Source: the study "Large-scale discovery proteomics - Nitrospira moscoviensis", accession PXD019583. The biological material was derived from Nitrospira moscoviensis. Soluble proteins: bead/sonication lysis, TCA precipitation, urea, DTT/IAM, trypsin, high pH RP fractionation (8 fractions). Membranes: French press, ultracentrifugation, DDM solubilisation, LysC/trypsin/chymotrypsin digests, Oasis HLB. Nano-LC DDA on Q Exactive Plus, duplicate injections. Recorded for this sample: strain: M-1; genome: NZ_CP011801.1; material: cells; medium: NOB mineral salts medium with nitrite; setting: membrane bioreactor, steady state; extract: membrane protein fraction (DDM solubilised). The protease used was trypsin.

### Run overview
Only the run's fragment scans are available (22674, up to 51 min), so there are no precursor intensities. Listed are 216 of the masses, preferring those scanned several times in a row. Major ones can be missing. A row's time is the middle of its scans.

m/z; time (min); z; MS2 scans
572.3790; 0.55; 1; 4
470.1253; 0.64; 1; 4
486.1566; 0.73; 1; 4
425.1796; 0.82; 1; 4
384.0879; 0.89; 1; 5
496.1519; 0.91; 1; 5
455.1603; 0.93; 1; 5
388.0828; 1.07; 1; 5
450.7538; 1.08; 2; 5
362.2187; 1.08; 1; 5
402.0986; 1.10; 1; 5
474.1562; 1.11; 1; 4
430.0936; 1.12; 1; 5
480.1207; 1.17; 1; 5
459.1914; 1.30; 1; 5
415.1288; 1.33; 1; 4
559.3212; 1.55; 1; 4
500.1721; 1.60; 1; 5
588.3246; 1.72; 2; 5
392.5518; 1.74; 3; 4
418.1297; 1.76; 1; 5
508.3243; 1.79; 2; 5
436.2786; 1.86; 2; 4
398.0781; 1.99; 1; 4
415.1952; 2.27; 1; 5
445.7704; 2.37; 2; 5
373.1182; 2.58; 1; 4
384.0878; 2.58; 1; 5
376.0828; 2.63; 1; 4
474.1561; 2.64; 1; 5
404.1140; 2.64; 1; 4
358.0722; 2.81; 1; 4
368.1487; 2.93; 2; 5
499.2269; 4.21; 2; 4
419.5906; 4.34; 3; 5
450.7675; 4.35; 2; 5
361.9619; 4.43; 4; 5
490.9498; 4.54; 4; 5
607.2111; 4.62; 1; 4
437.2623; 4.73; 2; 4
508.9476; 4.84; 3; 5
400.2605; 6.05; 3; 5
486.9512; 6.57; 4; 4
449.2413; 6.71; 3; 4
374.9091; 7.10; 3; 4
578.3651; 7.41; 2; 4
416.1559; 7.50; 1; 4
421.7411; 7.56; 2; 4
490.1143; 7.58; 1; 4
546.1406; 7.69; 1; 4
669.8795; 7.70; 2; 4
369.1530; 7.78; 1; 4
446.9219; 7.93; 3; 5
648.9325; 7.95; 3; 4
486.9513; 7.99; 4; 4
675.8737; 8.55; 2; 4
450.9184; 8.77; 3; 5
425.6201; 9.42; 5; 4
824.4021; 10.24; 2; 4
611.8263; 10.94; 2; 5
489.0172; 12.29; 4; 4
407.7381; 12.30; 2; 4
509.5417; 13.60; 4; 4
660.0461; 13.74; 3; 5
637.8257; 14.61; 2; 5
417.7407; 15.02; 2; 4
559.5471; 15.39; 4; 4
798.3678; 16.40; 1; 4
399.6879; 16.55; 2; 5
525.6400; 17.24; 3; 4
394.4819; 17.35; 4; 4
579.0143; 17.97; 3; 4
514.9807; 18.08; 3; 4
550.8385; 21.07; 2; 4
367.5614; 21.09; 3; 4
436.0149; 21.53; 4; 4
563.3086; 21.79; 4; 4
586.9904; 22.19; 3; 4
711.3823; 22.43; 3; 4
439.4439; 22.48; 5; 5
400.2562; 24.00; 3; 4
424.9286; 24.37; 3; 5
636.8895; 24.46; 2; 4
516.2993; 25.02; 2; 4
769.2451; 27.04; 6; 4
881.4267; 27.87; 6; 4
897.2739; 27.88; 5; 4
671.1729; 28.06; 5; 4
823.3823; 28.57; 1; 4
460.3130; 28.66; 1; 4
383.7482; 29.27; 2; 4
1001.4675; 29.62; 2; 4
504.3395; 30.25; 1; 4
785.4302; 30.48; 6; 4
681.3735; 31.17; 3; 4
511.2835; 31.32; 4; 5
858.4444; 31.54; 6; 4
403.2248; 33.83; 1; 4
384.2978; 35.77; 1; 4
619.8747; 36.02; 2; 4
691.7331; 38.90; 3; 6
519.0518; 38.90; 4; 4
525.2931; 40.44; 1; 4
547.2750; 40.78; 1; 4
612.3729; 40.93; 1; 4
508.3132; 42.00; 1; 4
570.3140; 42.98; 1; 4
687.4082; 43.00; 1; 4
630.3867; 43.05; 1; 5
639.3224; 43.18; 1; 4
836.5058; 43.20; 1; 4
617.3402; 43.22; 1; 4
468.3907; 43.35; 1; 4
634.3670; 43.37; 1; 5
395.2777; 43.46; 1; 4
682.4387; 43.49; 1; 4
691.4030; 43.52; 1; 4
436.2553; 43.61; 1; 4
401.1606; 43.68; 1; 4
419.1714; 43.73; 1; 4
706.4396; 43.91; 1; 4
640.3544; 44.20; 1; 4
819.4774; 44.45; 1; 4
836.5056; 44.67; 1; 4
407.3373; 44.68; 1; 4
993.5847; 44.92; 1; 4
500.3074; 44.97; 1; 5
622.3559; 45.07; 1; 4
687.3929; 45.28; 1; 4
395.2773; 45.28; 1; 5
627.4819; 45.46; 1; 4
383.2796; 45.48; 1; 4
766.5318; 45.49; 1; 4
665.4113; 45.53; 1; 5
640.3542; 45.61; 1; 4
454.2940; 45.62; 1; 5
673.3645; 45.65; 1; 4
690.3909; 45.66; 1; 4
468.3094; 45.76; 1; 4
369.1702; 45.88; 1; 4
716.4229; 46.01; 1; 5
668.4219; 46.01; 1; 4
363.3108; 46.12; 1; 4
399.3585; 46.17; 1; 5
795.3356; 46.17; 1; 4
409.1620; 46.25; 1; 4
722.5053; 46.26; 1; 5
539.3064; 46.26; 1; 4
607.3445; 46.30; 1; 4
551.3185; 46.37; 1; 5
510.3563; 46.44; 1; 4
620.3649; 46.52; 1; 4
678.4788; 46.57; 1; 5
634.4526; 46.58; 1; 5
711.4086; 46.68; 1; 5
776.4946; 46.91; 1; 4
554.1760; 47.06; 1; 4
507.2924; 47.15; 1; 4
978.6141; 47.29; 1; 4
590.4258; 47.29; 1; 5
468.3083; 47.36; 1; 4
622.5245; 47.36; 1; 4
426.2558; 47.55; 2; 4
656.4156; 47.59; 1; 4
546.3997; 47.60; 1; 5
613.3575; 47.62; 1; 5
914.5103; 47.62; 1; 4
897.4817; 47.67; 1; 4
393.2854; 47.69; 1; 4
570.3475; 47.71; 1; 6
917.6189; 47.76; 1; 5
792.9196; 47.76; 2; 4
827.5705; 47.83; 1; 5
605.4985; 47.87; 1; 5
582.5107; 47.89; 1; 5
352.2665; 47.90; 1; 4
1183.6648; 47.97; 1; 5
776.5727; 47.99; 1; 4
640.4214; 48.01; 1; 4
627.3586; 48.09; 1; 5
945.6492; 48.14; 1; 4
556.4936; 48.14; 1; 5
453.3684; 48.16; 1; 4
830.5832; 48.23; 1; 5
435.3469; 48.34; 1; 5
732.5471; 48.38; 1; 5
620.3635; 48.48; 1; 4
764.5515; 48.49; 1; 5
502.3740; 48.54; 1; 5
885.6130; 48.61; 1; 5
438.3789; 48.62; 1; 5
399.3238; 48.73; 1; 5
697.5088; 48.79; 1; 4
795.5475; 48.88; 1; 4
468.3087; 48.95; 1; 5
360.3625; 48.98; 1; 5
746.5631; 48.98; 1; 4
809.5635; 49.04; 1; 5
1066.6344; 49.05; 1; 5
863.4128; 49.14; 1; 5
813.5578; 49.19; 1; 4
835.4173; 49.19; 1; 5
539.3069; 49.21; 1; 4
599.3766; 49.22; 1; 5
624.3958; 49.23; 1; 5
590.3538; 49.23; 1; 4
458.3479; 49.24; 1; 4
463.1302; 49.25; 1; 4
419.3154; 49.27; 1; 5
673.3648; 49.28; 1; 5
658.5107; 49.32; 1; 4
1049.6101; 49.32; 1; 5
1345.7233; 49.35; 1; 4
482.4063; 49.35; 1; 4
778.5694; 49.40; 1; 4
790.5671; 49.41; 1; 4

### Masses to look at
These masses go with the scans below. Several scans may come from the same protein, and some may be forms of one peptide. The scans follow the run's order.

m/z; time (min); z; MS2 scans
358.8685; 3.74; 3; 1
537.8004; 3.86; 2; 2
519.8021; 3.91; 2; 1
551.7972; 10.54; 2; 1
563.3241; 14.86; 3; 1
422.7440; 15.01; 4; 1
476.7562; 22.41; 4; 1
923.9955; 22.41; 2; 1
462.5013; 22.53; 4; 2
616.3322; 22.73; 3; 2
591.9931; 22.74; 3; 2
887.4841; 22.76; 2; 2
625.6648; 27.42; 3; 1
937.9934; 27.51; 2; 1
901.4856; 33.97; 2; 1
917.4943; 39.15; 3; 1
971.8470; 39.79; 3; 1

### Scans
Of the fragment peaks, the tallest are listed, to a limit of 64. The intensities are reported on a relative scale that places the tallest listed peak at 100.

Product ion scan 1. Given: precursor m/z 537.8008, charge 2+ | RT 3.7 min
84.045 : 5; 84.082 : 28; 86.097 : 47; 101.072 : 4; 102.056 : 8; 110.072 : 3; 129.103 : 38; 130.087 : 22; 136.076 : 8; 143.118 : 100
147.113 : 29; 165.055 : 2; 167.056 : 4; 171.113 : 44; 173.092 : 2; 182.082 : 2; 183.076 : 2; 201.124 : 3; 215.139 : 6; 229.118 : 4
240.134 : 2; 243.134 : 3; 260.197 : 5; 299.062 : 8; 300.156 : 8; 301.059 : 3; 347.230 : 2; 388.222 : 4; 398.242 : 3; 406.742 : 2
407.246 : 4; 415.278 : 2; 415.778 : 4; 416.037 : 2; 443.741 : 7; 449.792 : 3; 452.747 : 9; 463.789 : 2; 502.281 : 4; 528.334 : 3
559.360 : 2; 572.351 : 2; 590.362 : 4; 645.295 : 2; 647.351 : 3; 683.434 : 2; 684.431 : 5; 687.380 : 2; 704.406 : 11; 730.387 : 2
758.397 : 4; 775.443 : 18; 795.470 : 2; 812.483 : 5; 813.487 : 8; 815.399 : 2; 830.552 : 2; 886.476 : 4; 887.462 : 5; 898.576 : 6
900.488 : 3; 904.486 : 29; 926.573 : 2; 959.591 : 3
Possible peptides: {"AVEANSRSIK": "high"}
Assigned peaks:
| m/z | ion |
|---|---|
| 84.045 | immonium E-H2O |
| 84.082 | immonium K-NH3 |
| 86.097 | immonium L/I |
| 102.056 | immonium E |
| 129.103 | y_1-H2O |
| 130.087 | y_1-NH3 |
| 143.118 | a_2 |
| 147.113 | y_1 |
| 171.113 | b_2 |
| 201.124 | internal SI |
| 229.118 | internal VE |
| 260.197 | y_2 |
| 300.156 | b_3 |
| 347.230 | y_3 |
| 388.222 | y_7^2 |
| 443.741 | y_8-H2O^2 |
| 452.747 | y_8^2 |
| 502.281 | y_9^2 |
| 572.351 | y_5-H2O |
| 590.362 | y_5 |
| 687.380 | y_6-NH3 |
| 704.406 | y_6 |
| 775.443 | y_7 |
| 815.399 | b_8 |
| 886.476 | y_8-H2O |
| 887.462 | y_8-NH3 |
| 904.486 | y_8 |

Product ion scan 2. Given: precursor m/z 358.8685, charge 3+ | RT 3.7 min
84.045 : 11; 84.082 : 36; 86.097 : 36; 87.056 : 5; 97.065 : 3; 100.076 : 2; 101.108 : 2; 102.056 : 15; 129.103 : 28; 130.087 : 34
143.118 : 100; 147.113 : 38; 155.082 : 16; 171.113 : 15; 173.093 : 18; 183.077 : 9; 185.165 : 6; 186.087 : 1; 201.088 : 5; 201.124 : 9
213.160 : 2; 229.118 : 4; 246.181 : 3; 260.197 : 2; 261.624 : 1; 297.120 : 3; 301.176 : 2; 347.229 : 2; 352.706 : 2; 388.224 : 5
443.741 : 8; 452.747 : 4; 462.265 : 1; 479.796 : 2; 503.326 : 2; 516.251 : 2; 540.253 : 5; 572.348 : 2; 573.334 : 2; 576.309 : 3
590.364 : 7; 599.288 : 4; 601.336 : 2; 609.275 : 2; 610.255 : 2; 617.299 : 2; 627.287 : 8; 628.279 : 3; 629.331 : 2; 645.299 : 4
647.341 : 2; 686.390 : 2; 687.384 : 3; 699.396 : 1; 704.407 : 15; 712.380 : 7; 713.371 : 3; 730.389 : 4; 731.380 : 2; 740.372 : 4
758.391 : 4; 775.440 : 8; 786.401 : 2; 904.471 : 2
The same neutral mass as scan 1, at another charge and at about the same time. The peaks in common include that scan's y_1, y_2, y_3, y_5, y_6, y_7, y_7^2 and y_8^2.
Possible peptides: {"AVEANSRSIK": "high"}
Assigned peaks:
| m/z | ion |
|---|---|
| 84.045 | immonium E-H2O |
| 84.082 | immonium K-NH3 |
| 86.097 | immonium L/I |
| 87.056 | immonium N |
| 101.108 | immonium K |
| 102.056 | immonium E |
| 129.103 | y_1-H2O |
| 130.087 | y_1-NH3 |
| 143.118 | a_2 |
| 147.113 | y_1 |
| 171.113 | b_2 |
| 173.093 | internal EA-CO |
| 183.077 | internal EA-H2O |
| 186.087 | internal AN |
| 201.088 | internal EA |
| 201.124 | internal SI |
| 229.118 | internal VE |
| 260.197 | y_2 |
| 347.229 | y_3 |
| 352.706 | y_6^2 |
| 388.224 | y_7^2 |
| 443.741 | y_8-H2O^2 |
| 452.747 | y_8^2 |
| 503.326 | y_4 |
| 572.348 | y_5-H2O |
| 573.334 | y_5-NH3 |
| 590.364 | y_5 |
| 686.390 | y_6-H2O |
| 687.384 | y_6-NH3 |
| 704.407 | y_6 |
| 775.440 | y_7 |

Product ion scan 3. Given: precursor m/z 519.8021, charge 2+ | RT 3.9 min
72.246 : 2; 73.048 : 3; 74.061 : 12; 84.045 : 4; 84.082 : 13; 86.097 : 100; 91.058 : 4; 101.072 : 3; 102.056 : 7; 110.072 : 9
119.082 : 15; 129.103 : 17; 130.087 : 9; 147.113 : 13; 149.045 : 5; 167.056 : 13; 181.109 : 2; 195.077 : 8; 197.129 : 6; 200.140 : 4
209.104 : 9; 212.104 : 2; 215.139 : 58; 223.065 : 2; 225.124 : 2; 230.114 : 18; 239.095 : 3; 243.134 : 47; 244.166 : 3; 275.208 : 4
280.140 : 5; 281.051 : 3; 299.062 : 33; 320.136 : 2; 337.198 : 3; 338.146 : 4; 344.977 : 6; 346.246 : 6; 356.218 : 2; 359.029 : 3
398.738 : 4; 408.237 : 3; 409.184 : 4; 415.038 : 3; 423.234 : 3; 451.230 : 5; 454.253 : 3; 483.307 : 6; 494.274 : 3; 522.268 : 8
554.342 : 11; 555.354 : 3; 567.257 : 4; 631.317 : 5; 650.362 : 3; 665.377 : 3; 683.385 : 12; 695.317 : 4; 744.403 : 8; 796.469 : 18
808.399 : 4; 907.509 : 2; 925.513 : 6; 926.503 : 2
Possible peptides: {"LEIEAHAKK": "high"}
Assigned peaks:
| m/z | ion |
|---|---|
| 84.045 | immonium E-H2O |
| 84.082 | immonium K-NH3 |
| 86.097 | immonium L/I |
| 102.056 | immonium E |
| 110.072 | immonium H |
| 129.103 | y_1-H2O |
| 130.087 | y_1-NH3 |
| 147.113 | y_1 |
| 181.109 | internal AH-CO |
| 200.140 | internal AK |
| 209.104 | internal AH |
| 215.139 | a_2 |
| 225.124 | b_2-H2O |
| 243.134 | b_2 |
| 275.208 | y_2 |
| 280.140 | internal AHA |
| 320.136 | internal EAH-H2O |
| 337.198 | internal HAK |
| 338.146 | internal EAH |
| 346.246 | y_3 |
| 356.218 | b_3 |
| 398.738 | y_7^2 |
| 408.237 | internal AHAK |
| 409.184 | internal EAHA |
| 451.230 | internal IEAH |
| 454.253 | y_8-H2O^2 |
| 483.307 | y_4 |
| 554.342 | y_5 |
| 665.377 | y_6-H2O |
| 683.385 | y_6 |
| 796.469 | y_7 |
| 907.509 | y_8-H2O |
| 925.513 | y_8 |

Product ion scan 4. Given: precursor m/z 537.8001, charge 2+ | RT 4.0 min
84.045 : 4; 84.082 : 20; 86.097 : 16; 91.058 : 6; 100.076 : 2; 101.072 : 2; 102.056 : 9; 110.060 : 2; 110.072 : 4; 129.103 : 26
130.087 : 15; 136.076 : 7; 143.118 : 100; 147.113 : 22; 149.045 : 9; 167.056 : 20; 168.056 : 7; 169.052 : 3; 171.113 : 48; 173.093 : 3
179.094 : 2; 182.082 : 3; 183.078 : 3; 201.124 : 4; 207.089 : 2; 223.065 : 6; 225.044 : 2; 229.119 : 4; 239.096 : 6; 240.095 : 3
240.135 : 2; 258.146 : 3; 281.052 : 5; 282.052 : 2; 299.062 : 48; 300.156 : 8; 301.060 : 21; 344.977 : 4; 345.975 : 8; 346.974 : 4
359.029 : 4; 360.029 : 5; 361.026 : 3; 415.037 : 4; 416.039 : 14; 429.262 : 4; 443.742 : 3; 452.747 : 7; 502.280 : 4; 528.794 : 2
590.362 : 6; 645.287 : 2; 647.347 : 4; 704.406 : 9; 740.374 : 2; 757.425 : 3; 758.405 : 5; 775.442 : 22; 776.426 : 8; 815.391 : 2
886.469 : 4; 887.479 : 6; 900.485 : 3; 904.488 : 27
The same precursor as scan 1 and at about the same time. Recurring here: that scan's b_3, y_1, y_5, y_6, y_7, y_8, y_8^2 and y_9^2.
Possible peptides: {"AVEANSRSIK": "high"}
Assigned peaks:
| m/z | ion |
|---|---|
| 84.045 | immonium E-H2O |
| 84.082 | immonium K-NH3 |
| 86.097 | immonium L/I |
| 102.056 | immonium E |
| 129.103 | y_1-H2O |
| 130.087 | y_1-NH3 |
| 143.118 | a_2 |
| 147.113 | y_1 |
| 171.113 | b_2 |
| 201.124 | internal SI |
| 229.119 | internal VE |
| 300.156 | b_3 |
| 443.742 | y_8-H2O^2 |
| 452.747 | y_8^2 |
| 502.280 | y_9^2 |
| 528.794 | p-H2O^2 |
| 590.362 | y_5 |
| 704.406 | y_6 |
| 775.442 | y_7 |
| 886.469 | y_8-H2O |
| 904.488 | y_8 |

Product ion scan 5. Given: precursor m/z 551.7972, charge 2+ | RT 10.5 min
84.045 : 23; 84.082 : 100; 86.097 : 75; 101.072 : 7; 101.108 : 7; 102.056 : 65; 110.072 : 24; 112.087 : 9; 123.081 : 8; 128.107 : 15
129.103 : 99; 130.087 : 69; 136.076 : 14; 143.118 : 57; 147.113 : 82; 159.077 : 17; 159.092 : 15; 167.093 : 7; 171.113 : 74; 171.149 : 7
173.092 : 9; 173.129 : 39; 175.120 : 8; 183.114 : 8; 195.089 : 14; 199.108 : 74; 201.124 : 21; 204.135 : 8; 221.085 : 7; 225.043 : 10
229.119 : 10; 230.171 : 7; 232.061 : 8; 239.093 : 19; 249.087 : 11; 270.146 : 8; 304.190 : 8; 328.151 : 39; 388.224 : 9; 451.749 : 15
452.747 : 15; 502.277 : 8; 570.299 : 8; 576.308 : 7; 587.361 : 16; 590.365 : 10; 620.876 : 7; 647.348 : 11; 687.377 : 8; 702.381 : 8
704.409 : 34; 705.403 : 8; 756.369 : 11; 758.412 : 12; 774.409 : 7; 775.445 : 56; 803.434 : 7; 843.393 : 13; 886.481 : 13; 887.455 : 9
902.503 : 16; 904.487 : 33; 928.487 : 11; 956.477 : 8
Compared with scan 1, this peptide measures about 27.99 Da heavier. Recurring here: that scan's y_1, y_5, y_6, y_7, y_7^2, y_8, y_8^2 and y_9^2. Moved by the same mass: scan 1's b_2 to 199.108, b_3 to 328.151, b_8 to 843.393.
Possible peptides: {"[+27.9949]-AVEANSRSIK": "fairly high"}
Assigned peaks:
| m/z | ion |
|---|---|
| 84.045 | immonium E-H2O |
| 84.082 | immonium K-NH3 |
| 86.097 | immonium L/I |
| 101.108 | immonium K |
| 102.056 | immonium E |
| 112.087 | immonium R-NH3 |
| 129.103 | y_1-H2O |
| 130.087 | y_1-NH3 |
| 147.113 | y_1 |
| 171.113 | a_2 |
| 173.129 | internal SI-CO |
| 183.114 | internal SI-H2O |
| 199.108 | b_2 |
| 201.124 | internal SI |
| 229.119 | internal VE |
| 328.151 | b_3 |
| 388.224 | y_7^2 |
| 452.747 | y_8^2 |
| 502.277 | y_9^2 |
| 590.365 | y_5 |
| 687.377 | y_6-NH3 |
| 704.409 | y_6 |
| 756.369 | b_7 |
| 758.412 | y_7-NH3 |
| 775.445 | y_7 |
| 843.393 | b_8 |
| 886.481 | y_8-H2O |
| 887.455 | y_8-NH3 |
| 904.487 | y_8 |
| 928.487 | a_9 |
| 956.477 | b_9 |

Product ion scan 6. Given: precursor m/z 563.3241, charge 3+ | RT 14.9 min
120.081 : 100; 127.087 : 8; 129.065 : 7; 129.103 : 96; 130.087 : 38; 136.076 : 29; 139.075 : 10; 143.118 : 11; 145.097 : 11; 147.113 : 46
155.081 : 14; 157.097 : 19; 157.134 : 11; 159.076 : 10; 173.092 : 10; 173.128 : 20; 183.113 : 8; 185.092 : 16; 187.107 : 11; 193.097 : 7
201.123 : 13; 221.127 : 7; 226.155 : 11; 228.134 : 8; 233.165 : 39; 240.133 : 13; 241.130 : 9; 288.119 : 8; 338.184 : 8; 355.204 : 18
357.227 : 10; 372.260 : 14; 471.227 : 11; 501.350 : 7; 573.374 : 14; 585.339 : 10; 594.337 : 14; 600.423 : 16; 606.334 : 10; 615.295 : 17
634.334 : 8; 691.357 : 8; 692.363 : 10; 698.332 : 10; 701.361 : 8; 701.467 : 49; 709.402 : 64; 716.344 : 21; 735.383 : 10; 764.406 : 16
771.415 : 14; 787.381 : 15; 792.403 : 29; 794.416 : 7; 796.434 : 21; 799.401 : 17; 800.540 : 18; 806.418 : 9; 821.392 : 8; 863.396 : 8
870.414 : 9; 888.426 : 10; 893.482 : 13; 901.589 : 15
Possible peptides: {"M[+15.9949]PRDVTATVTVRVVK": "high"}
Assigned peaks:
| m/z | ion |
|---|---|
| 129.103 | y_1-H2O |
| 130.087 | y_1-NH3 |
| 147.113 | y_1 |
| 173.128 | y_3^2 |
| 357.227 | internal TVR |
| 501.350 | y_4 |
| 600.423 | y_5 |
| 615.295 | b_5 |
| 698.332 | b_6-H2O |
| 701.467 | y_6 |
| 716.344 | b_6 |
| 771.415 | b_14^2 |
| 787.381 | b_7 |
| 800.540 | y_7 |
| 870.414 | b_8-H2O |
| 888.426 | b_8 |
| 901.589 | y_8 |
Another precursor seems to contribute: TRQTFTGPSPTRPAAP, 3+, precursor 562.30. Ions: y_2 187.107, b_5 634.334, y_7 709.402, b_6 735.383, b_7 792.403, y_8 796.434, y_9 893.482

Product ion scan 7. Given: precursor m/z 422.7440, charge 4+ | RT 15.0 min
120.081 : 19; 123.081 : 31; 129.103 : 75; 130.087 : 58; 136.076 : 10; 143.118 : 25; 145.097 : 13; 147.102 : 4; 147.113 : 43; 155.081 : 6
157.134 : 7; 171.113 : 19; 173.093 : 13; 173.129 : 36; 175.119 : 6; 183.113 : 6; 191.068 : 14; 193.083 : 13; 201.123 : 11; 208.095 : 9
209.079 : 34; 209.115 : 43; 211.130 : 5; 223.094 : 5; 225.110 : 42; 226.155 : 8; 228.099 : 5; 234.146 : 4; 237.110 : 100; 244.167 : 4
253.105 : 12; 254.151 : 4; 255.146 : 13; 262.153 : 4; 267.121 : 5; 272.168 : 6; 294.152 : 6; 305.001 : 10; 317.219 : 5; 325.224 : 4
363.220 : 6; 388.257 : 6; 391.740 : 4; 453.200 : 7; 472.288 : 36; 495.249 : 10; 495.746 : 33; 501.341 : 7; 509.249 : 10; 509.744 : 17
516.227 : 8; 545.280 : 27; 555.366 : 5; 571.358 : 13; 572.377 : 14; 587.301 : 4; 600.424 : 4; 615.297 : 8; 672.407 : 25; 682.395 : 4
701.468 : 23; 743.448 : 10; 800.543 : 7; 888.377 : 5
The same neutral mass as scan 6, at another charge and at about the same time. The peaks in common include that scan's b_5, y_1, y_3^2, y_4, y_5, y_6 and y_7.
Possible peptides: {"M[+15.9949]PRDVTATVTVRVVK": "high"}
Assigned peaks:
| m/z | ion |
|---|---|
| 129.103 | y_1-H2O |
| 130.087 | y_1-NH3 |
| 147.113 | y_1 |
| 173.129 | y_3^2 |
| 501.341 | y_4 |
| 516.227 | b_4 |
| 587.301 | a_5 |
| 600.424 | y_5 |
| 615.297 | b_5 |
| 701.468 | y_6 |
| 800.543 | y_7 |

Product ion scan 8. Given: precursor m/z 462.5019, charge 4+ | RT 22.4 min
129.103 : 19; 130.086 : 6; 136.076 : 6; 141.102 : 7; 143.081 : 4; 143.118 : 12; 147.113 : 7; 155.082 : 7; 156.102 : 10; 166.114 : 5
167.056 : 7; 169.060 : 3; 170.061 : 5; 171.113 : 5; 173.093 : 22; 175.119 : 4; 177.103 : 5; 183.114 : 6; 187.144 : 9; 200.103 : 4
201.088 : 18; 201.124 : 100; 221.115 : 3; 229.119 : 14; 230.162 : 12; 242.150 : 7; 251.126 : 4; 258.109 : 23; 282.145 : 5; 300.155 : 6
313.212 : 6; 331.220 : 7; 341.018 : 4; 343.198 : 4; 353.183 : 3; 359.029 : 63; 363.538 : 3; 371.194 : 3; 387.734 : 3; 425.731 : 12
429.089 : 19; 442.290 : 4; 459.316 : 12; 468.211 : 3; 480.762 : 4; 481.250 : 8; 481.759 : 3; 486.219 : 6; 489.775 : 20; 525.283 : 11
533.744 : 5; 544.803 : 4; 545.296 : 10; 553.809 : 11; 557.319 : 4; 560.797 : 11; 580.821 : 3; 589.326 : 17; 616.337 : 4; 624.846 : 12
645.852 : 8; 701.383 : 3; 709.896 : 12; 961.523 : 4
Possible peptides: {"DIAEGLAAQGFTVDRRK": "high"}
Assigned peaks:
| m/z | ion |
|---|---|
| 129.103 | y_1-H2O |
| 130.086 | y_1-NH3 |
| 143.081 | internal AA |
| 143.118 | internal GL-CO |
| 147.113 | y_1 |
| 171.113 | internal GL |
| 173.093 | internal AE-CO |
| 200.103 | internal AQ |
| 201.088 | internal AE |
| 201.124 | a_2 |
| 229.119 | b_2 |
| 230.162 | y_3^2 |
| 242.150 | internal GLA |
| 258.109 | internal AEG |
| 282.145 | b_3-H2O |
| 300.155 | b_3 |
| 313.212 | internal RR |
| 371.194 | internal IAEG |
| 387.734 | y_6^2 |
| 442.290 | y_3-NH3 |
| 459.316 | y_3 |
| 468.211 | b_5-H2O |
| 486.219 | b_5 |
| 489.775 | y_8^2 |
| 544.803 | y_9-H2O^2 |
| 545.296 | y_9-NH3^2 |
| 553.809 | y_9^2 |
| 557.319 | y_4-NH3 |
| 589.326 | y_10^2 |
| 616.337 | y_11-NH3^2 |
| 624.846 | y_11^2 |
| 701.383 | y_13-NH3^2 |
| 709.896 | y_13^2 |
| 961.523 | y_8-NH3 |

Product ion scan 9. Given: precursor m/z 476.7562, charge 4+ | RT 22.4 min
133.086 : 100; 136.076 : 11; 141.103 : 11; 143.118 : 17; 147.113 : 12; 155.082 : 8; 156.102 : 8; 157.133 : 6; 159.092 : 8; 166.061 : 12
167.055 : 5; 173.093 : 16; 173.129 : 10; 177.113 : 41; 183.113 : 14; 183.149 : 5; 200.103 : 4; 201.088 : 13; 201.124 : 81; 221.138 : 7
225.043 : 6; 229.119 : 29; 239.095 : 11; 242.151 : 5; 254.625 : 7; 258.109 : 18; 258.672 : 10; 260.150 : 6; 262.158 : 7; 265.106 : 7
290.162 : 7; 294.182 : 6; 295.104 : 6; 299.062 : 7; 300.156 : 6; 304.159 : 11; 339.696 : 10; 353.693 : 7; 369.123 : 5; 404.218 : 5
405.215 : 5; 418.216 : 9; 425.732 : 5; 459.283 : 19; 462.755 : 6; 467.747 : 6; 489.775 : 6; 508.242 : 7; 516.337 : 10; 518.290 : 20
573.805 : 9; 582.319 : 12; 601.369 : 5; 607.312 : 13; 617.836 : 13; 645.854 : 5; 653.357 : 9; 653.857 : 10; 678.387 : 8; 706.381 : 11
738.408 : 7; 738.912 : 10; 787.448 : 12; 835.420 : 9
Possible peptides: no reliable match

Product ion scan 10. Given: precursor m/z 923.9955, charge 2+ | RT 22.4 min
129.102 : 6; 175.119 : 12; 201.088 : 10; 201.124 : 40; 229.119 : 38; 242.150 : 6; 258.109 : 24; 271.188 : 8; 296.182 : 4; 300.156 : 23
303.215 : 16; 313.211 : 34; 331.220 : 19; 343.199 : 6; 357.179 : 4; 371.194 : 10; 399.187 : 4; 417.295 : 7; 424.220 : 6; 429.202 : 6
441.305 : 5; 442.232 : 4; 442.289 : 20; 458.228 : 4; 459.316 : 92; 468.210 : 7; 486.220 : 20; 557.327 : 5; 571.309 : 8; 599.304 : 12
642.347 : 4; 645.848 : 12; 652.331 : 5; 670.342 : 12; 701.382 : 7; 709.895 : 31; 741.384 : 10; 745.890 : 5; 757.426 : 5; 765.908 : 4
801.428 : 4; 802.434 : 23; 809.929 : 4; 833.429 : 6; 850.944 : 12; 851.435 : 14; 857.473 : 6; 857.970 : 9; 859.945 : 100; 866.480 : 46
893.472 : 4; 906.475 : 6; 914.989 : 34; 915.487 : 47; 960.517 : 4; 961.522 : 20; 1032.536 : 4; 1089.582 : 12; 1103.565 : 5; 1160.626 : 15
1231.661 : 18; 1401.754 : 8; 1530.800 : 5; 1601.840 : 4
Same neutral mass as scan 8, at another charge and at about the same time. Shared peaks include scan 8's b_2, b_3, b_5, y_3 and y_13^2.
Possible peptides: {"DIAEGLAAQGFTVDRRK": "high"}
Assigned peaks:
| m/z | ion |
|---|---|
| 129.102 | y_1-H2O |
| 201.088 | internal AE |
| 201.124 | a_2 |
| 229.119 | b_2 |
| 242.150 | internal GLA |
| 258.109 | internal AEG |
| 300.156 | b_3 |
| 303.215 | y_2 |
| 313.211 | internal RR |
| 371.194 | internal IAEG |
| 429.202 | b_4 |
| 441.305 | y_3-H2O |
| 442.289 | y_3-NH3 |
| 458.228 | a_5 |
| 459.316 | y_3 |
| 468.210 | b_5-H2O |
| 486.220 | b_5 |
| 571.309 | a_6 |
| 599.304 | b_6 |
| 642.347 | a_7 |
| 652.331 | b_7-H2O |
| 670.342 | b_7 |
| 701.382 | y_13-NH3^2 |
| 709.895 | y_13^2 |
| 741.384 | b_8 |
| 757.426 | y_6-NH3 |
| 765.908 | y_14-NH3^2 |
| 801.428 | y_15-NH3^2 |
| 850.944 | b_16^2 |
| 851.435 | b_9-H2O |
| 857.473 | y_16-H2O^2 |
| 857.970 | y_16-NH3^2 |
| 866.480 | y_16^2 |
| 914.989 | p-H2O^2 |
| 915.487 | p-NH3^2 |
| 961.522 | y_8-NH3 |
| 1089.582 | y_9-NH3 |
| 1160.626 | y_10-NH3 |
| 1231.661 | y_11-NH3 |
| 1401.754 | y_13-NH3 |
| 1530.800 | y_14-NH3 |
| 1601.840 | y_15-NH3 |

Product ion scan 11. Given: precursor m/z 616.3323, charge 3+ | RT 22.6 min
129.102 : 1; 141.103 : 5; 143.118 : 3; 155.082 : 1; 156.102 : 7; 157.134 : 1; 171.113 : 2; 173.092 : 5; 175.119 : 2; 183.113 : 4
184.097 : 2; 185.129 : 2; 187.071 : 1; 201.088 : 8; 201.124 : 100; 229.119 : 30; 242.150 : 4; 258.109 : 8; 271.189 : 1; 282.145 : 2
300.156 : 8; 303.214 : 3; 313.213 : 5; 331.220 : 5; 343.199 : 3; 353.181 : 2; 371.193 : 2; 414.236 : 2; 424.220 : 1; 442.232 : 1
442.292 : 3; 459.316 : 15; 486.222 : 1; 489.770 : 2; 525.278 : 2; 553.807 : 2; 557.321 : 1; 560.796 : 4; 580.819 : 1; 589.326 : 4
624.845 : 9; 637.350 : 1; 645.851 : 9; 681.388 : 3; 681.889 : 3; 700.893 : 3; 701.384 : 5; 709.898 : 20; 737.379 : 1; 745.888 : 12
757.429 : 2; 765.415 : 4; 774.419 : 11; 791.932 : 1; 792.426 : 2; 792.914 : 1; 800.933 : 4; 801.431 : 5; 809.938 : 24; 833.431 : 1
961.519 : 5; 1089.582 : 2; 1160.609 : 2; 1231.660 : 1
The same neutral mass as scan 10, at another charge and at about the same time. Shared peaks include that scan's b_2, b_3, b_5, y_2, y_3 and y_13^2.
Possible peptides: {"DIAEGLAAQGFTVDRRK": "high"}
Assigned peaks:
| m/z | ion |
|---|---|
| 129.102 | y_1-H2O |
| 143.118 | internal GL-CO |
| 157.134 | internal IA-CO |
| 171.113 | internal GL |
| 173.092 | internal AE-CO |
| 185.129 | internal IA |
| 187.071 | internal EG |
| 201.088 | internal AE |
| 201.124 | a_2 |
| 229.119 | b_2 |
| 242.150 | internal GLA |
| 258.109 | internal AEG |
| 282.145 | b_3-H2O |
| 300.156 | b_3 |
| 303.214 | y_2 |
| 371.193 | internal IAEG |
| 442.292 | y_3-NH3 |
| 459.316 | y_3 |
| 486.222 | b_5 |
| 553.807 | y_9^2 |
| 557.321 | y_4-NH3 |
| 580.819 | y_10-NH3^2 |
| 589.326 | y_10^2 |
| 624.845 | y_11^2 |
| 681.388 | y_12^2 |
| 681.889 | y_12^2 13C |
| 700.893 | y_13-H2O^2 |
| 701.384 | y_13-NH3^2 |
| 709.898 | y_13^2 |
| 757.429 | y_6-NH3 |
| 765.415 | y_14-H2O^2 |
| 774.419 | y_14^2 |
| 800.933 | y_15-H2O^2 |
| 801.431 | y_15-NH3^2 |
| 809.938 | y_15^2 |
| 961.519 | y_8-NH3 |
| 1089.582 | y_9-NH3 |
| 1160.609 | y_10-NH3 |
| 1231.660 | y_11-NH3 |

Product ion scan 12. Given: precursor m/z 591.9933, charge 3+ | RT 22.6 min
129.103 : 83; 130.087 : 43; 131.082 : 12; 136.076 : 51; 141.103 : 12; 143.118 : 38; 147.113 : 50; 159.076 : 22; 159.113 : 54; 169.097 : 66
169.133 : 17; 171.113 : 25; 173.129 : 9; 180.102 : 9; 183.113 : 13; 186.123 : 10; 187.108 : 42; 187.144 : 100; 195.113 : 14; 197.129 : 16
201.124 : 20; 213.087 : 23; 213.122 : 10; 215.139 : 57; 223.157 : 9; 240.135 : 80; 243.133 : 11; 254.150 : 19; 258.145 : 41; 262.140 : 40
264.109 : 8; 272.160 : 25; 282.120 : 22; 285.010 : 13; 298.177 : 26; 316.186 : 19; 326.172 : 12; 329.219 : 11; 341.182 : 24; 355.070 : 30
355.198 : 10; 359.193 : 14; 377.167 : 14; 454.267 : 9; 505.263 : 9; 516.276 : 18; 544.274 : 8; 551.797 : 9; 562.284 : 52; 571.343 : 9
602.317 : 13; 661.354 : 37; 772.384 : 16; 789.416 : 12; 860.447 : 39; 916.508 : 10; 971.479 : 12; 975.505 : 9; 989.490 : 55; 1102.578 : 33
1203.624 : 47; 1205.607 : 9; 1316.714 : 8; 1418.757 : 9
Possible peptides: {"VSAVTLTIEAQVGKDDK": "high"}
Assigned peaks:
| m/z | ion |
|---|---|
| 129.103 | y_1-H2O |
| 130.087 | y_1-NH3 |
| 131.082 | internal SA-CO |
| 143.118 | internal AV-CO |
| 147.113 | y_1 |
| 159.076 | internal SA |
| 159.113 | a_2 |
| 169.097 | b_2-H2O |
| 171.113 | internal AV |
| 173.129 | internal VT-CO |
| 183.113 | internal VT-H2O |
| 186.123 | internal GK |
| 187.108 | b_2 |
| 187.144 | internal TL-CO |
| 197.129 | internal TL-H2O |
| 201.124 | internal VT |
| 215.139 | internal TL |
| 240.135 | b_3-H2O |
| 243.133 | internal IE |
| 254.150 | internal AVT-H2O |
| 258.145 | b_3 |
| 262.140 | y_2 |
| 272.160 | internal AVT |
| 298.177 | internal TLT-H2O |
| 316.186 | internal TLT |
| 359.193 | internal SAVT |
| 377.167 | y_3 |
| 505.263 | y_4 |
| 544.274 | y_5-H2O |
| 551.797 | y_10^2 |
| 562.284 | y_5 |
| 571.343 | b_6 |
| 602.317 | y_11^2 |
| 661.354 | y_6 |
| 772.384 | y_7-NH3 |
| 789.416 | y_7 |
| 860.447 | y_8 |
| 971.479 | y_9-H2O |
| 989.490 | y_9 |
| 1102.578 | y_10 |
| 1203.624 | y_11 |
| 1316.714 | y_12 |

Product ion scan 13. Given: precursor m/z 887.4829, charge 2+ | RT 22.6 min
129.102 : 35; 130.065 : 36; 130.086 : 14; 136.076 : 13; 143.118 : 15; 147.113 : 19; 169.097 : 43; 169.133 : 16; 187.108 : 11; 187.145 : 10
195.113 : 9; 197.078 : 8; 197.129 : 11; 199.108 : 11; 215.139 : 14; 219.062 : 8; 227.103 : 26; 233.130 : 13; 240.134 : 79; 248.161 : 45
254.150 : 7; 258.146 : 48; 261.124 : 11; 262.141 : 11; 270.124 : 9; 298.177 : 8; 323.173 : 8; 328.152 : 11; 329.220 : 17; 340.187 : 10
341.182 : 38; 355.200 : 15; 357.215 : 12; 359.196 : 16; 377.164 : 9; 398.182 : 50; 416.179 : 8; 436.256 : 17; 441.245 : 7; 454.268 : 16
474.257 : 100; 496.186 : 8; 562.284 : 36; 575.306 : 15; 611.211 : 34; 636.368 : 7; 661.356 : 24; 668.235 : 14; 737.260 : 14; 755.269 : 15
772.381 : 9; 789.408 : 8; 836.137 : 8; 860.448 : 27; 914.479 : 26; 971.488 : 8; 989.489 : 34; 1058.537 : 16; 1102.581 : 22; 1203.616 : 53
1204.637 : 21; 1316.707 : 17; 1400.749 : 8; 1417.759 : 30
Same neutral mass as scan 12, in a different charge state and at about the same time. Shared peaks include scan 12's y_5, y_6, y_7, y_8, y_9, y_10, y_11 and y_12.
Possible peptides: {"VSAVTLTIEAQVGKDDK": "high"}
Assigned peaks:
| m/z | ion |
|---|---|
| 129.102 | y_1-H2O |
| 130.086 | y_1-NH3 |
| 147.113 | y_1 |
| 169.097 | b_2-H2O |
| 187.108 | b_2 |
| 240.134 | b_3-H2O |
| 258.146 | b_3 |
| 262.141 | y_2 |
| 329.220 | a_4 |
| 357.215 | b_4 |
| 359.196 | internal SAVT |
| 377.164 | y_3 |
| 416.179 | internal GKDD |
| 562.284 | y_5 |
| 661.356 | y_6 |
| 772.381 | y_7-NH3 |
| 789.408 | y_7 |
| 860.448 | y_8 |
| 971.488 | y_9-H2O |
| 989.489 | y_9 |
| 1102.581 | y_10 |
| 1203.616 | y_11 |
| 1316.707 | y_12 |
| 1400.749 | y_13-NH3 |
| 1417.759 | y_13 |

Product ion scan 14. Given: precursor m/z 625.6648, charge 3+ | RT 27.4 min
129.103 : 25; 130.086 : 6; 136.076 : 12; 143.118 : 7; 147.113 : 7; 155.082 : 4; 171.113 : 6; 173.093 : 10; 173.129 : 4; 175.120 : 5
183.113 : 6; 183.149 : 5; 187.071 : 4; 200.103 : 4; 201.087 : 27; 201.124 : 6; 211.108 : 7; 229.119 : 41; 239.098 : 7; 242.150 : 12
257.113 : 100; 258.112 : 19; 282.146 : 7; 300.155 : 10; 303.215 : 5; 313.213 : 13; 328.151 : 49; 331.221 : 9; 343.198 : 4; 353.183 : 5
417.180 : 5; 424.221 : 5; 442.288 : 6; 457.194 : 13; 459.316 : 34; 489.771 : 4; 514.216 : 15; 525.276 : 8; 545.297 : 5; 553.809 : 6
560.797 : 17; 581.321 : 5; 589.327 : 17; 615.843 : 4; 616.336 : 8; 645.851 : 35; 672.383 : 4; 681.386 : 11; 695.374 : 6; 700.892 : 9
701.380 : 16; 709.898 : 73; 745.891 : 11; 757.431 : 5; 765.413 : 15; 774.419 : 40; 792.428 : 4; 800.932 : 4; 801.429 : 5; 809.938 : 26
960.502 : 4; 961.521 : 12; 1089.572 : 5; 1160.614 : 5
Against scan 8, this peptide measures about 27.99 Da heavier. Recurring here: that scan's y_1, y_3, y_9^2, y_10^2 and y_13^2. Moved by the same mass: that scan's b_2 to 257.113, b_3 to 328.151, b_5 to 514.216.
Possible peptides: {"[+27.9949]-DIAEGLAAQGFTVDRRK": "fairly high"}
Assigned peaks:
| m/z | ion |
|---|---|
| 129.103 | y_1-H2O |
| 130.086 | y_1-NH3 |
| 143.118 | internal GL-CO |
| 147.113 | y_1 |
| 171.113 | internal GL |
| 173.093 | internal AE-CO |
| 173.129 | internal TV-CO |
| 183.113 | internal TV-H2O |
| 187.071 | internal EG |
| 200.103 | internal AQ |
| 201.087 | internal AE |
| 201.124 | internal TV |
| 229.119 | a_2 |
| 242.150 | internal GLA |
| 257.113 | b_2 |
| 300.155 | a_3 |
| 303.215 | y_2 |
| 328.151 | b_3 |
| 442.288 | y_3-NH3 |
| 457.194 | b_4 |
| 459.316 | y_3 |
| 514.216 | b_5 |
| 545.297 | y_9-NH3^2 |
| 553.809 | y_9^2 |
| 589.327 | y_10^2 |
| 615.843 | y_11-H2O^2 |
| 616.336 | y_11-NH3^2 |
| 672.383 | y_12-H2O^2 |
| 681.386 | y_12^2 |
| 700.892 | y_13-H2O^2 |
| 701.380 | y_13-NH3^2 |
| 709.898 | y_13^2 |
| 757.431 | y_6-NH3 |
| 765.413 | y_14-H2O^2 |
| 774.419 | y_14^2 |
| 800.932 | y_15-H2O^2 |
| 801.429 | y_15-NH3^2 |
| 809.938 | y_15^2 |
| 961.521 | y_8-NH3 |
| 1089.572 | y_9-NH3 |
| 1160.614 | y_10-NH3 |

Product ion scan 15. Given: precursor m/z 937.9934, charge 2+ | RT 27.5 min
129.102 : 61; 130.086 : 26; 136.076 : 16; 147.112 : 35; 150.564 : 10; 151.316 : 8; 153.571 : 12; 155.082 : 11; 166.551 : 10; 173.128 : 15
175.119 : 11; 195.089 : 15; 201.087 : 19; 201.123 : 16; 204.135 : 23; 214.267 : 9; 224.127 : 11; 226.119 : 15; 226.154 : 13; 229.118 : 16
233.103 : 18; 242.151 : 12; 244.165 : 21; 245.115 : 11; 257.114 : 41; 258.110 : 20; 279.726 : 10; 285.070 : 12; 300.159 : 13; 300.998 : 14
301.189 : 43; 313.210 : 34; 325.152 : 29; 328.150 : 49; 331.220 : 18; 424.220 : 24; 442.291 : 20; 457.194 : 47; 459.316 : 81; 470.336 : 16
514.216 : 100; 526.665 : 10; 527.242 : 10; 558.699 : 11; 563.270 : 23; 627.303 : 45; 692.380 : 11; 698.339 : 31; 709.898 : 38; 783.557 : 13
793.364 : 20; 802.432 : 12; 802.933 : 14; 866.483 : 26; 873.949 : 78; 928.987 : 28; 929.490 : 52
Same neutral mass as scan 14, in a different charge state and at about the same time. The peaks in common include that scan's b_2, b_3, b_4, b_5, y_1, y_3 and y_13^2.
Possible peptides: {"[+27.9949]-DIAEGLAAQGFTVDRRK": "fairly high"}
Assigned peaks:
| m/z | ion |
|---|---|
| 129.102 | y_1-H2O |
| 130.086 | y_1-NH3 |
| 147.112 | y_1 |
| 173.128 | internal TV-CO |
| 201.087 | internal AE |
| 201.123 | internal TV |
| 229.118 | a_2 |
| 242.151 | internal GLA |
| 257.114 | b_2 |
| 258.110 | internal AEG |
| 300.159 | a_3 |
| 313.210 | internal RR |
| 328.150 | b_3 |
| 442.291 | y_3-NH3 |
| 457.194 | b_4 |
| 459.316 | y_3 |
| 514.216 | b_5 |
| 627.303 | b_6 |
| 698.339 | b_7 |
| 709.898 | y_13^2 |
| 866.483 | y_16^2 |
| 928.987 | p-H2O^2 |
| 929.490 | p-H2O^2 13C |

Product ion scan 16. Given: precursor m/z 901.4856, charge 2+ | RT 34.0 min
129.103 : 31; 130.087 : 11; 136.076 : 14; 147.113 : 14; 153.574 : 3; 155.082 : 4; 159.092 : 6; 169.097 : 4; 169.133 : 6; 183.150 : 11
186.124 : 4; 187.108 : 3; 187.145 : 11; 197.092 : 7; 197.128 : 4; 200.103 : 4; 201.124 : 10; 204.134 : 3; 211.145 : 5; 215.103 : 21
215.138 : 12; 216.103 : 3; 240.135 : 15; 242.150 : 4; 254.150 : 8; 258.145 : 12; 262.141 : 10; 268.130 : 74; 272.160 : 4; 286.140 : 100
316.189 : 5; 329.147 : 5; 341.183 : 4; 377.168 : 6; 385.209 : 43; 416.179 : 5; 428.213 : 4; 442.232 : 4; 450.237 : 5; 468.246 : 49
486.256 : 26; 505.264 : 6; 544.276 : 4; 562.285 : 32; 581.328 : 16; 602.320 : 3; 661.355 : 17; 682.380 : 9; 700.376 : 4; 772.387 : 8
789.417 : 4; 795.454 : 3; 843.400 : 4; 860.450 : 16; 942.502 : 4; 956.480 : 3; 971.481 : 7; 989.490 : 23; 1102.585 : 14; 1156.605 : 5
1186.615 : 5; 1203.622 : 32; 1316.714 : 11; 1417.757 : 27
Against scan 12, the neutral mass is about 28.00 Da heavier. The peaks in common include that scan's y_6, y_7, y_8, y_9, y_10, y_11, y_11^2 and y_12. Shifted by that mass: that scan's b_2 to 215.103, b_3 to 286.140.
Possible peptides: {"[+27.9949]-VSAVTLTIEAQVGKDDK": "fairly high"}
Assigned peaks:
| m/z | ion |
|---|---|
| 129.103 | y_1-H2O |
| 130.087 | y_1-NH3 |
| 147.113 | y_1 |
| 186.124 | internal GK |
| 187.108 | a_2 |
| 187.145 | internal TL-CO |
| 197.092 | b_2-H2O |
| 197.128 | internal TL-H2O |
| 200.103 | internal AQ |
| 201.124 | internal VT |
| 215.103 | b_2 |
| 215.138 | internal TL |
| 254.150 | internal AVT-H2O |
| 258.145 | a_3 |
| 262.141 | y_2 |
| 268.130 | b_3-H2O |
| 272.160 | internal AVT |
| 286.140 | b_3 |
| 316.189 | internal TLT |
| 329.147 | internal EAQ |
| 377.168 | y_3 |
| 385.209 | b_4 |
| 416.179 | internal GKDD |
| 428.213 | internal EAQV |
| 442.232 | internal IEAQ |
| 468.246 | b_5-H2O |
| 486.256 | b_5 |
| 505.264 | y_4 |
| 544.276 | y_5-H2O |
| 562.285 | y_5 |
| 581.328 | b_6-H2O |
| 602.320 | y_11^2 |
| 661.355 | y_6 |
| 682.380 | b_7-H2O |
| 772.387 | y_7-NH3 |
| 789.417 | y_7 |
| 795.454 | b_8-H2O |
| 860.450 | y_8 |
| 971.481 | y_9-H2O |
| 989.490 | y_9 |
| 1102.585 | y_10 |
| 1203.622 | y_11 |
| 1316.714 | y_12 |
| 1417.757 | y_13 |

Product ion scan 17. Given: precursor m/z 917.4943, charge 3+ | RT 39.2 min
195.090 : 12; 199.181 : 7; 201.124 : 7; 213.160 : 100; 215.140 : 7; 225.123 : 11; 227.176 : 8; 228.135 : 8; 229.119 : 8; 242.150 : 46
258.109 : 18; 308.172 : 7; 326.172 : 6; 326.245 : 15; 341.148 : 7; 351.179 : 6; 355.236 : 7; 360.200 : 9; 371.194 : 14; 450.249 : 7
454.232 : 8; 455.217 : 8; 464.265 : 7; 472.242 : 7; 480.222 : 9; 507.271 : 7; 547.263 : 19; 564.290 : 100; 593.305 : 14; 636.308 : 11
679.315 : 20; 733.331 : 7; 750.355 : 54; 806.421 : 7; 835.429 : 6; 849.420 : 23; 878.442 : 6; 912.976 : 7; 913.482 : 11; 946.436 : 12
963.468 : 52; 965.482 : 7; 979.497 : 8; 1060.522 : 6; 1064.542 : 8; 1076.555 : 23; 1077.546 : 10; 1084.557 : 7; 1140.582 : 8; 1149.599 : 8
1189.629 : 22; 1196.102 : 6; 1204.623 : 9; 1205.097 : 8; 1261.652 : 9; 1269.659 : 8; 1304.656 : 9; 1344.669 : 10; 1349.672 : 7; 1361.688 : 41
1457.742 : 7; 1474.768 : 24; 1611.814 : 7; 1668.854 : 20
Possible peptides: {"VILQETLEGVGHLGDLINVADGFARN": "high"}
Assigned peaks:
| m/z | ion |
|---|---|
| 195.090 | internal GH |
| 199.181 | internal IL-CO |
| 201.124 | internal DL-CO |
| 213.160 | b_2 |
| 215.140 | internal TL |
| 227.176 | internal IL |
| 228.135 | internal IN |
| 229.119 | internal DL |
| 242.150 | internal LQ |
| 258.109 | internal QE |
| 308.172 | internal GHL |
| 326.245 | b_3 |
| 351.179 | internal GVGH |
| 355.236 | internal ILQ |
| 360.200 | y_3 |
| 371.194 | internal LQE |
| 472.242 | internal LQET |
| 507.271 | y_4 |
| 547.263 | y_5-NH3 |
| 564.290 | y_5 |
| 679.315 | y_6 |
| 733.331 | y_7-NH3 |
| 750.355 | y_7 |
| 806.421 | y_15^2 |
| 849.420 | y_8 |
| 912.976 | y_18^2 |
| 913.482 | y_18^2 13C |
| 946.436 | y_9-NH3 |
| 963.468 | y_9 |
| 1076.555 | y_10 |
| 1084.557 | y_21^2 |
| 1140.582 | y_22-NH3^2 |
| 1189.629 | y_11 |
| 1269.659 | y_24^2 |
| 1304.656 | y_12 |
| 1344.669 | y_13-NH3 |
| 1361.688 | y_13 |
| 1457.742 | y_14-NH3 |
| 1474.768 | y_14 |
| 1611.814 | y_15 |
| 1668.854 | y_16 |

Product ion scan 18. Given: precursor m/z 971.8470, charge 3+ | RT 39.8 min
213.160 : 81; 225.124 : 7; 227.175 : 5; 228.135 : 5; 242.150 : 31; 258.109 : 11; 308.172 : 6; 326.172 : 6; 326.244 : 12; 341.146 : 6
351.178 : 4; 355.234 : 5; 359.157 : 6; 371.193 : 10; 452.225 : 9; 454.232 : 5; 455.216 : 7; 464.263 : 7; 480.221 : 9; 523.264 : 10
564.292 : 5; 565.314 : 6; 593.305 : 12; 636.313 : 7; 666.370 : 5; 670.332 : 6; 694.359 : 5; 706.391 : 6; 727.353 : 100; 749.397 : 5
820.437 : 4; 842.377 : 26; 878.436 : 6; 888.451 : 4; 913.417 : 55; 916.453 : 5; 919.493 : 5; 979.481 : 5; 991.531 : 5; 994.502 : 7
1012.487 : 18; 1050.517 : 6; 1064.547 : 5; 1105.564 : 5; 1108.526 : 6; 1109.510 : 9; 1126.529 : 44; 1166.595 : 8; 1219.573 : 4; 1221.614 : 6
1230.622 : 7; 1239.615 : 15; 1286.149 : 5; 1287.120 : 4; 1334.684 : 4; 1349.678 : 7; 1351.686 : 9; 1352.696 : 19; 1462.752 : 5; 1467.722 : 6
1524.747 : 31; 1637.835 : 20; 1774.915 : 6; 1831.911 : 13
Relative to scan 17, this peptide measures about 163.06 Da heavier. The peaks in common include that scan's b_2 and b_3. Moved by the same mass: scan 17's y_3 to 523.264 (y_4 here), y_4 to 670.332 (y_5 here), y_5 to 727.353 (y_6 here), y_6 to 842.377 (y_7 here), y_7 to 913.417 (y_8 here).
Possible peptides: {"VILQETLEGVGHLGDLINVADGFARNY": "high"}
Assigned peaks:
| m/z | ion |
|---|---|
| 213.160 | b_2 |
| 227.175 | internal IL |
| 228.135 | internal IN |
| 242.150 | internal LQ |
| 258.109 | internal QE |
| 308.172 | internal GHL |
| 326.244 | b_3 |
| 341.146 | internal QET-H2O |
| 351.178 | internal GVGH |
| 355.234 | internal ILQ |
| 359.157 | internal QET |
| 371.193 | internal LQE |
| 452.225 | y_3 |
| 523.264 | y_4 |
| 670.332 | y_5 |
| 727.353 | y_6 |
| 842.377 | y_7 |
| 913.417 | y_8 |
| 916.453 | y_17^2 |
| 994.502 | y_19^2 |
| 1012.487 | y_9 |
| 1050.517 | y_20-NH3^2 |
| 1108.526 | y_10-H2O |
| 1109.510 | y_10-NH3 |
| 1126.529 | y_10 |
| 1221.614 | y_11-H2O |
| 1230.622 | y_23^2 |
| 1239.615 | y_11 |
| 1334.684 | y_12-H2O |
| 1352.696 | y_12 |
| 1467.722 | y_13 |
| 1524.747 | y_14 |
| 1637.835 | y_15 |
| 1831.911 | y_17 |

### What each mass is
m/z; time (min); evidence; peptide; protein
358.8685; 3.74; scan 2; AVEANSRSIK; rplI
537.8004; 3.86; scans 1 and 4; AVEANSRSIK; rplI
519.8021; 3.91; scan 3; LEIEAHAKK; rplI
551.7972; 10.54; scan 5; [+27.9949]-AVEANSRSIK; rplI
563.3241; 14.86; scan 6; M[+15.9949]PRDVTATVTVRVVK; rplI
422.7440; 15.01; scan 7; M[+15.9949]PRDVTATVTVRVVK; rplI
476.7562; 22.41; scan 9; unknown; -
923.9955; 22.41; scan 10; DIAEGLAAQGFTVDRRK; rplI
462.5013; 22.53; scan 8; DIAEGLAAQGFTVDRRK; rplI
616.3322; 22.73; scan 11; DIAEGLAAQGFTVDRRK; rplI
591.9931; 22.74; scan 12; VSAVTLTIEAQVGKDDK; rplI
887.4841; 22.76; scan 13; VSAVTLTIEAQVGKDDK; rplI
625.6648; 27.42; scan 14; [+27.9949]-DIAEGLAAQGFTVDRRK; rplI
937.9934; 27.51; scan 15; [+27.9949]-DIAEGLAAQGFTVDRRK; rplI
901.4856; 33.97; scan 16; [+27.9949]-VSAVTLTIEAQVGKDDK; rplI
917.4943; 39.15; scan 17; VILQETLEGVGHLGDLINVADGFARN; rplI
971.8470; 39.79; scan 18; VILQETLEGVGHLGDLINVADGFARNY; rplI

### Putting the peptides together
- Scans 1, 2, 3, 4, 5, 6, 7, 8, 10, 11, 12, 13, 14, 15, 16, 17 and 18: 7 peptides of Large ribosomal subunit protein bL9 (rplI, A0A0K2G6G8). These scans cover residues 3-29, 36-45, 63-88, 97-113 and 132-146 of its 158 residues.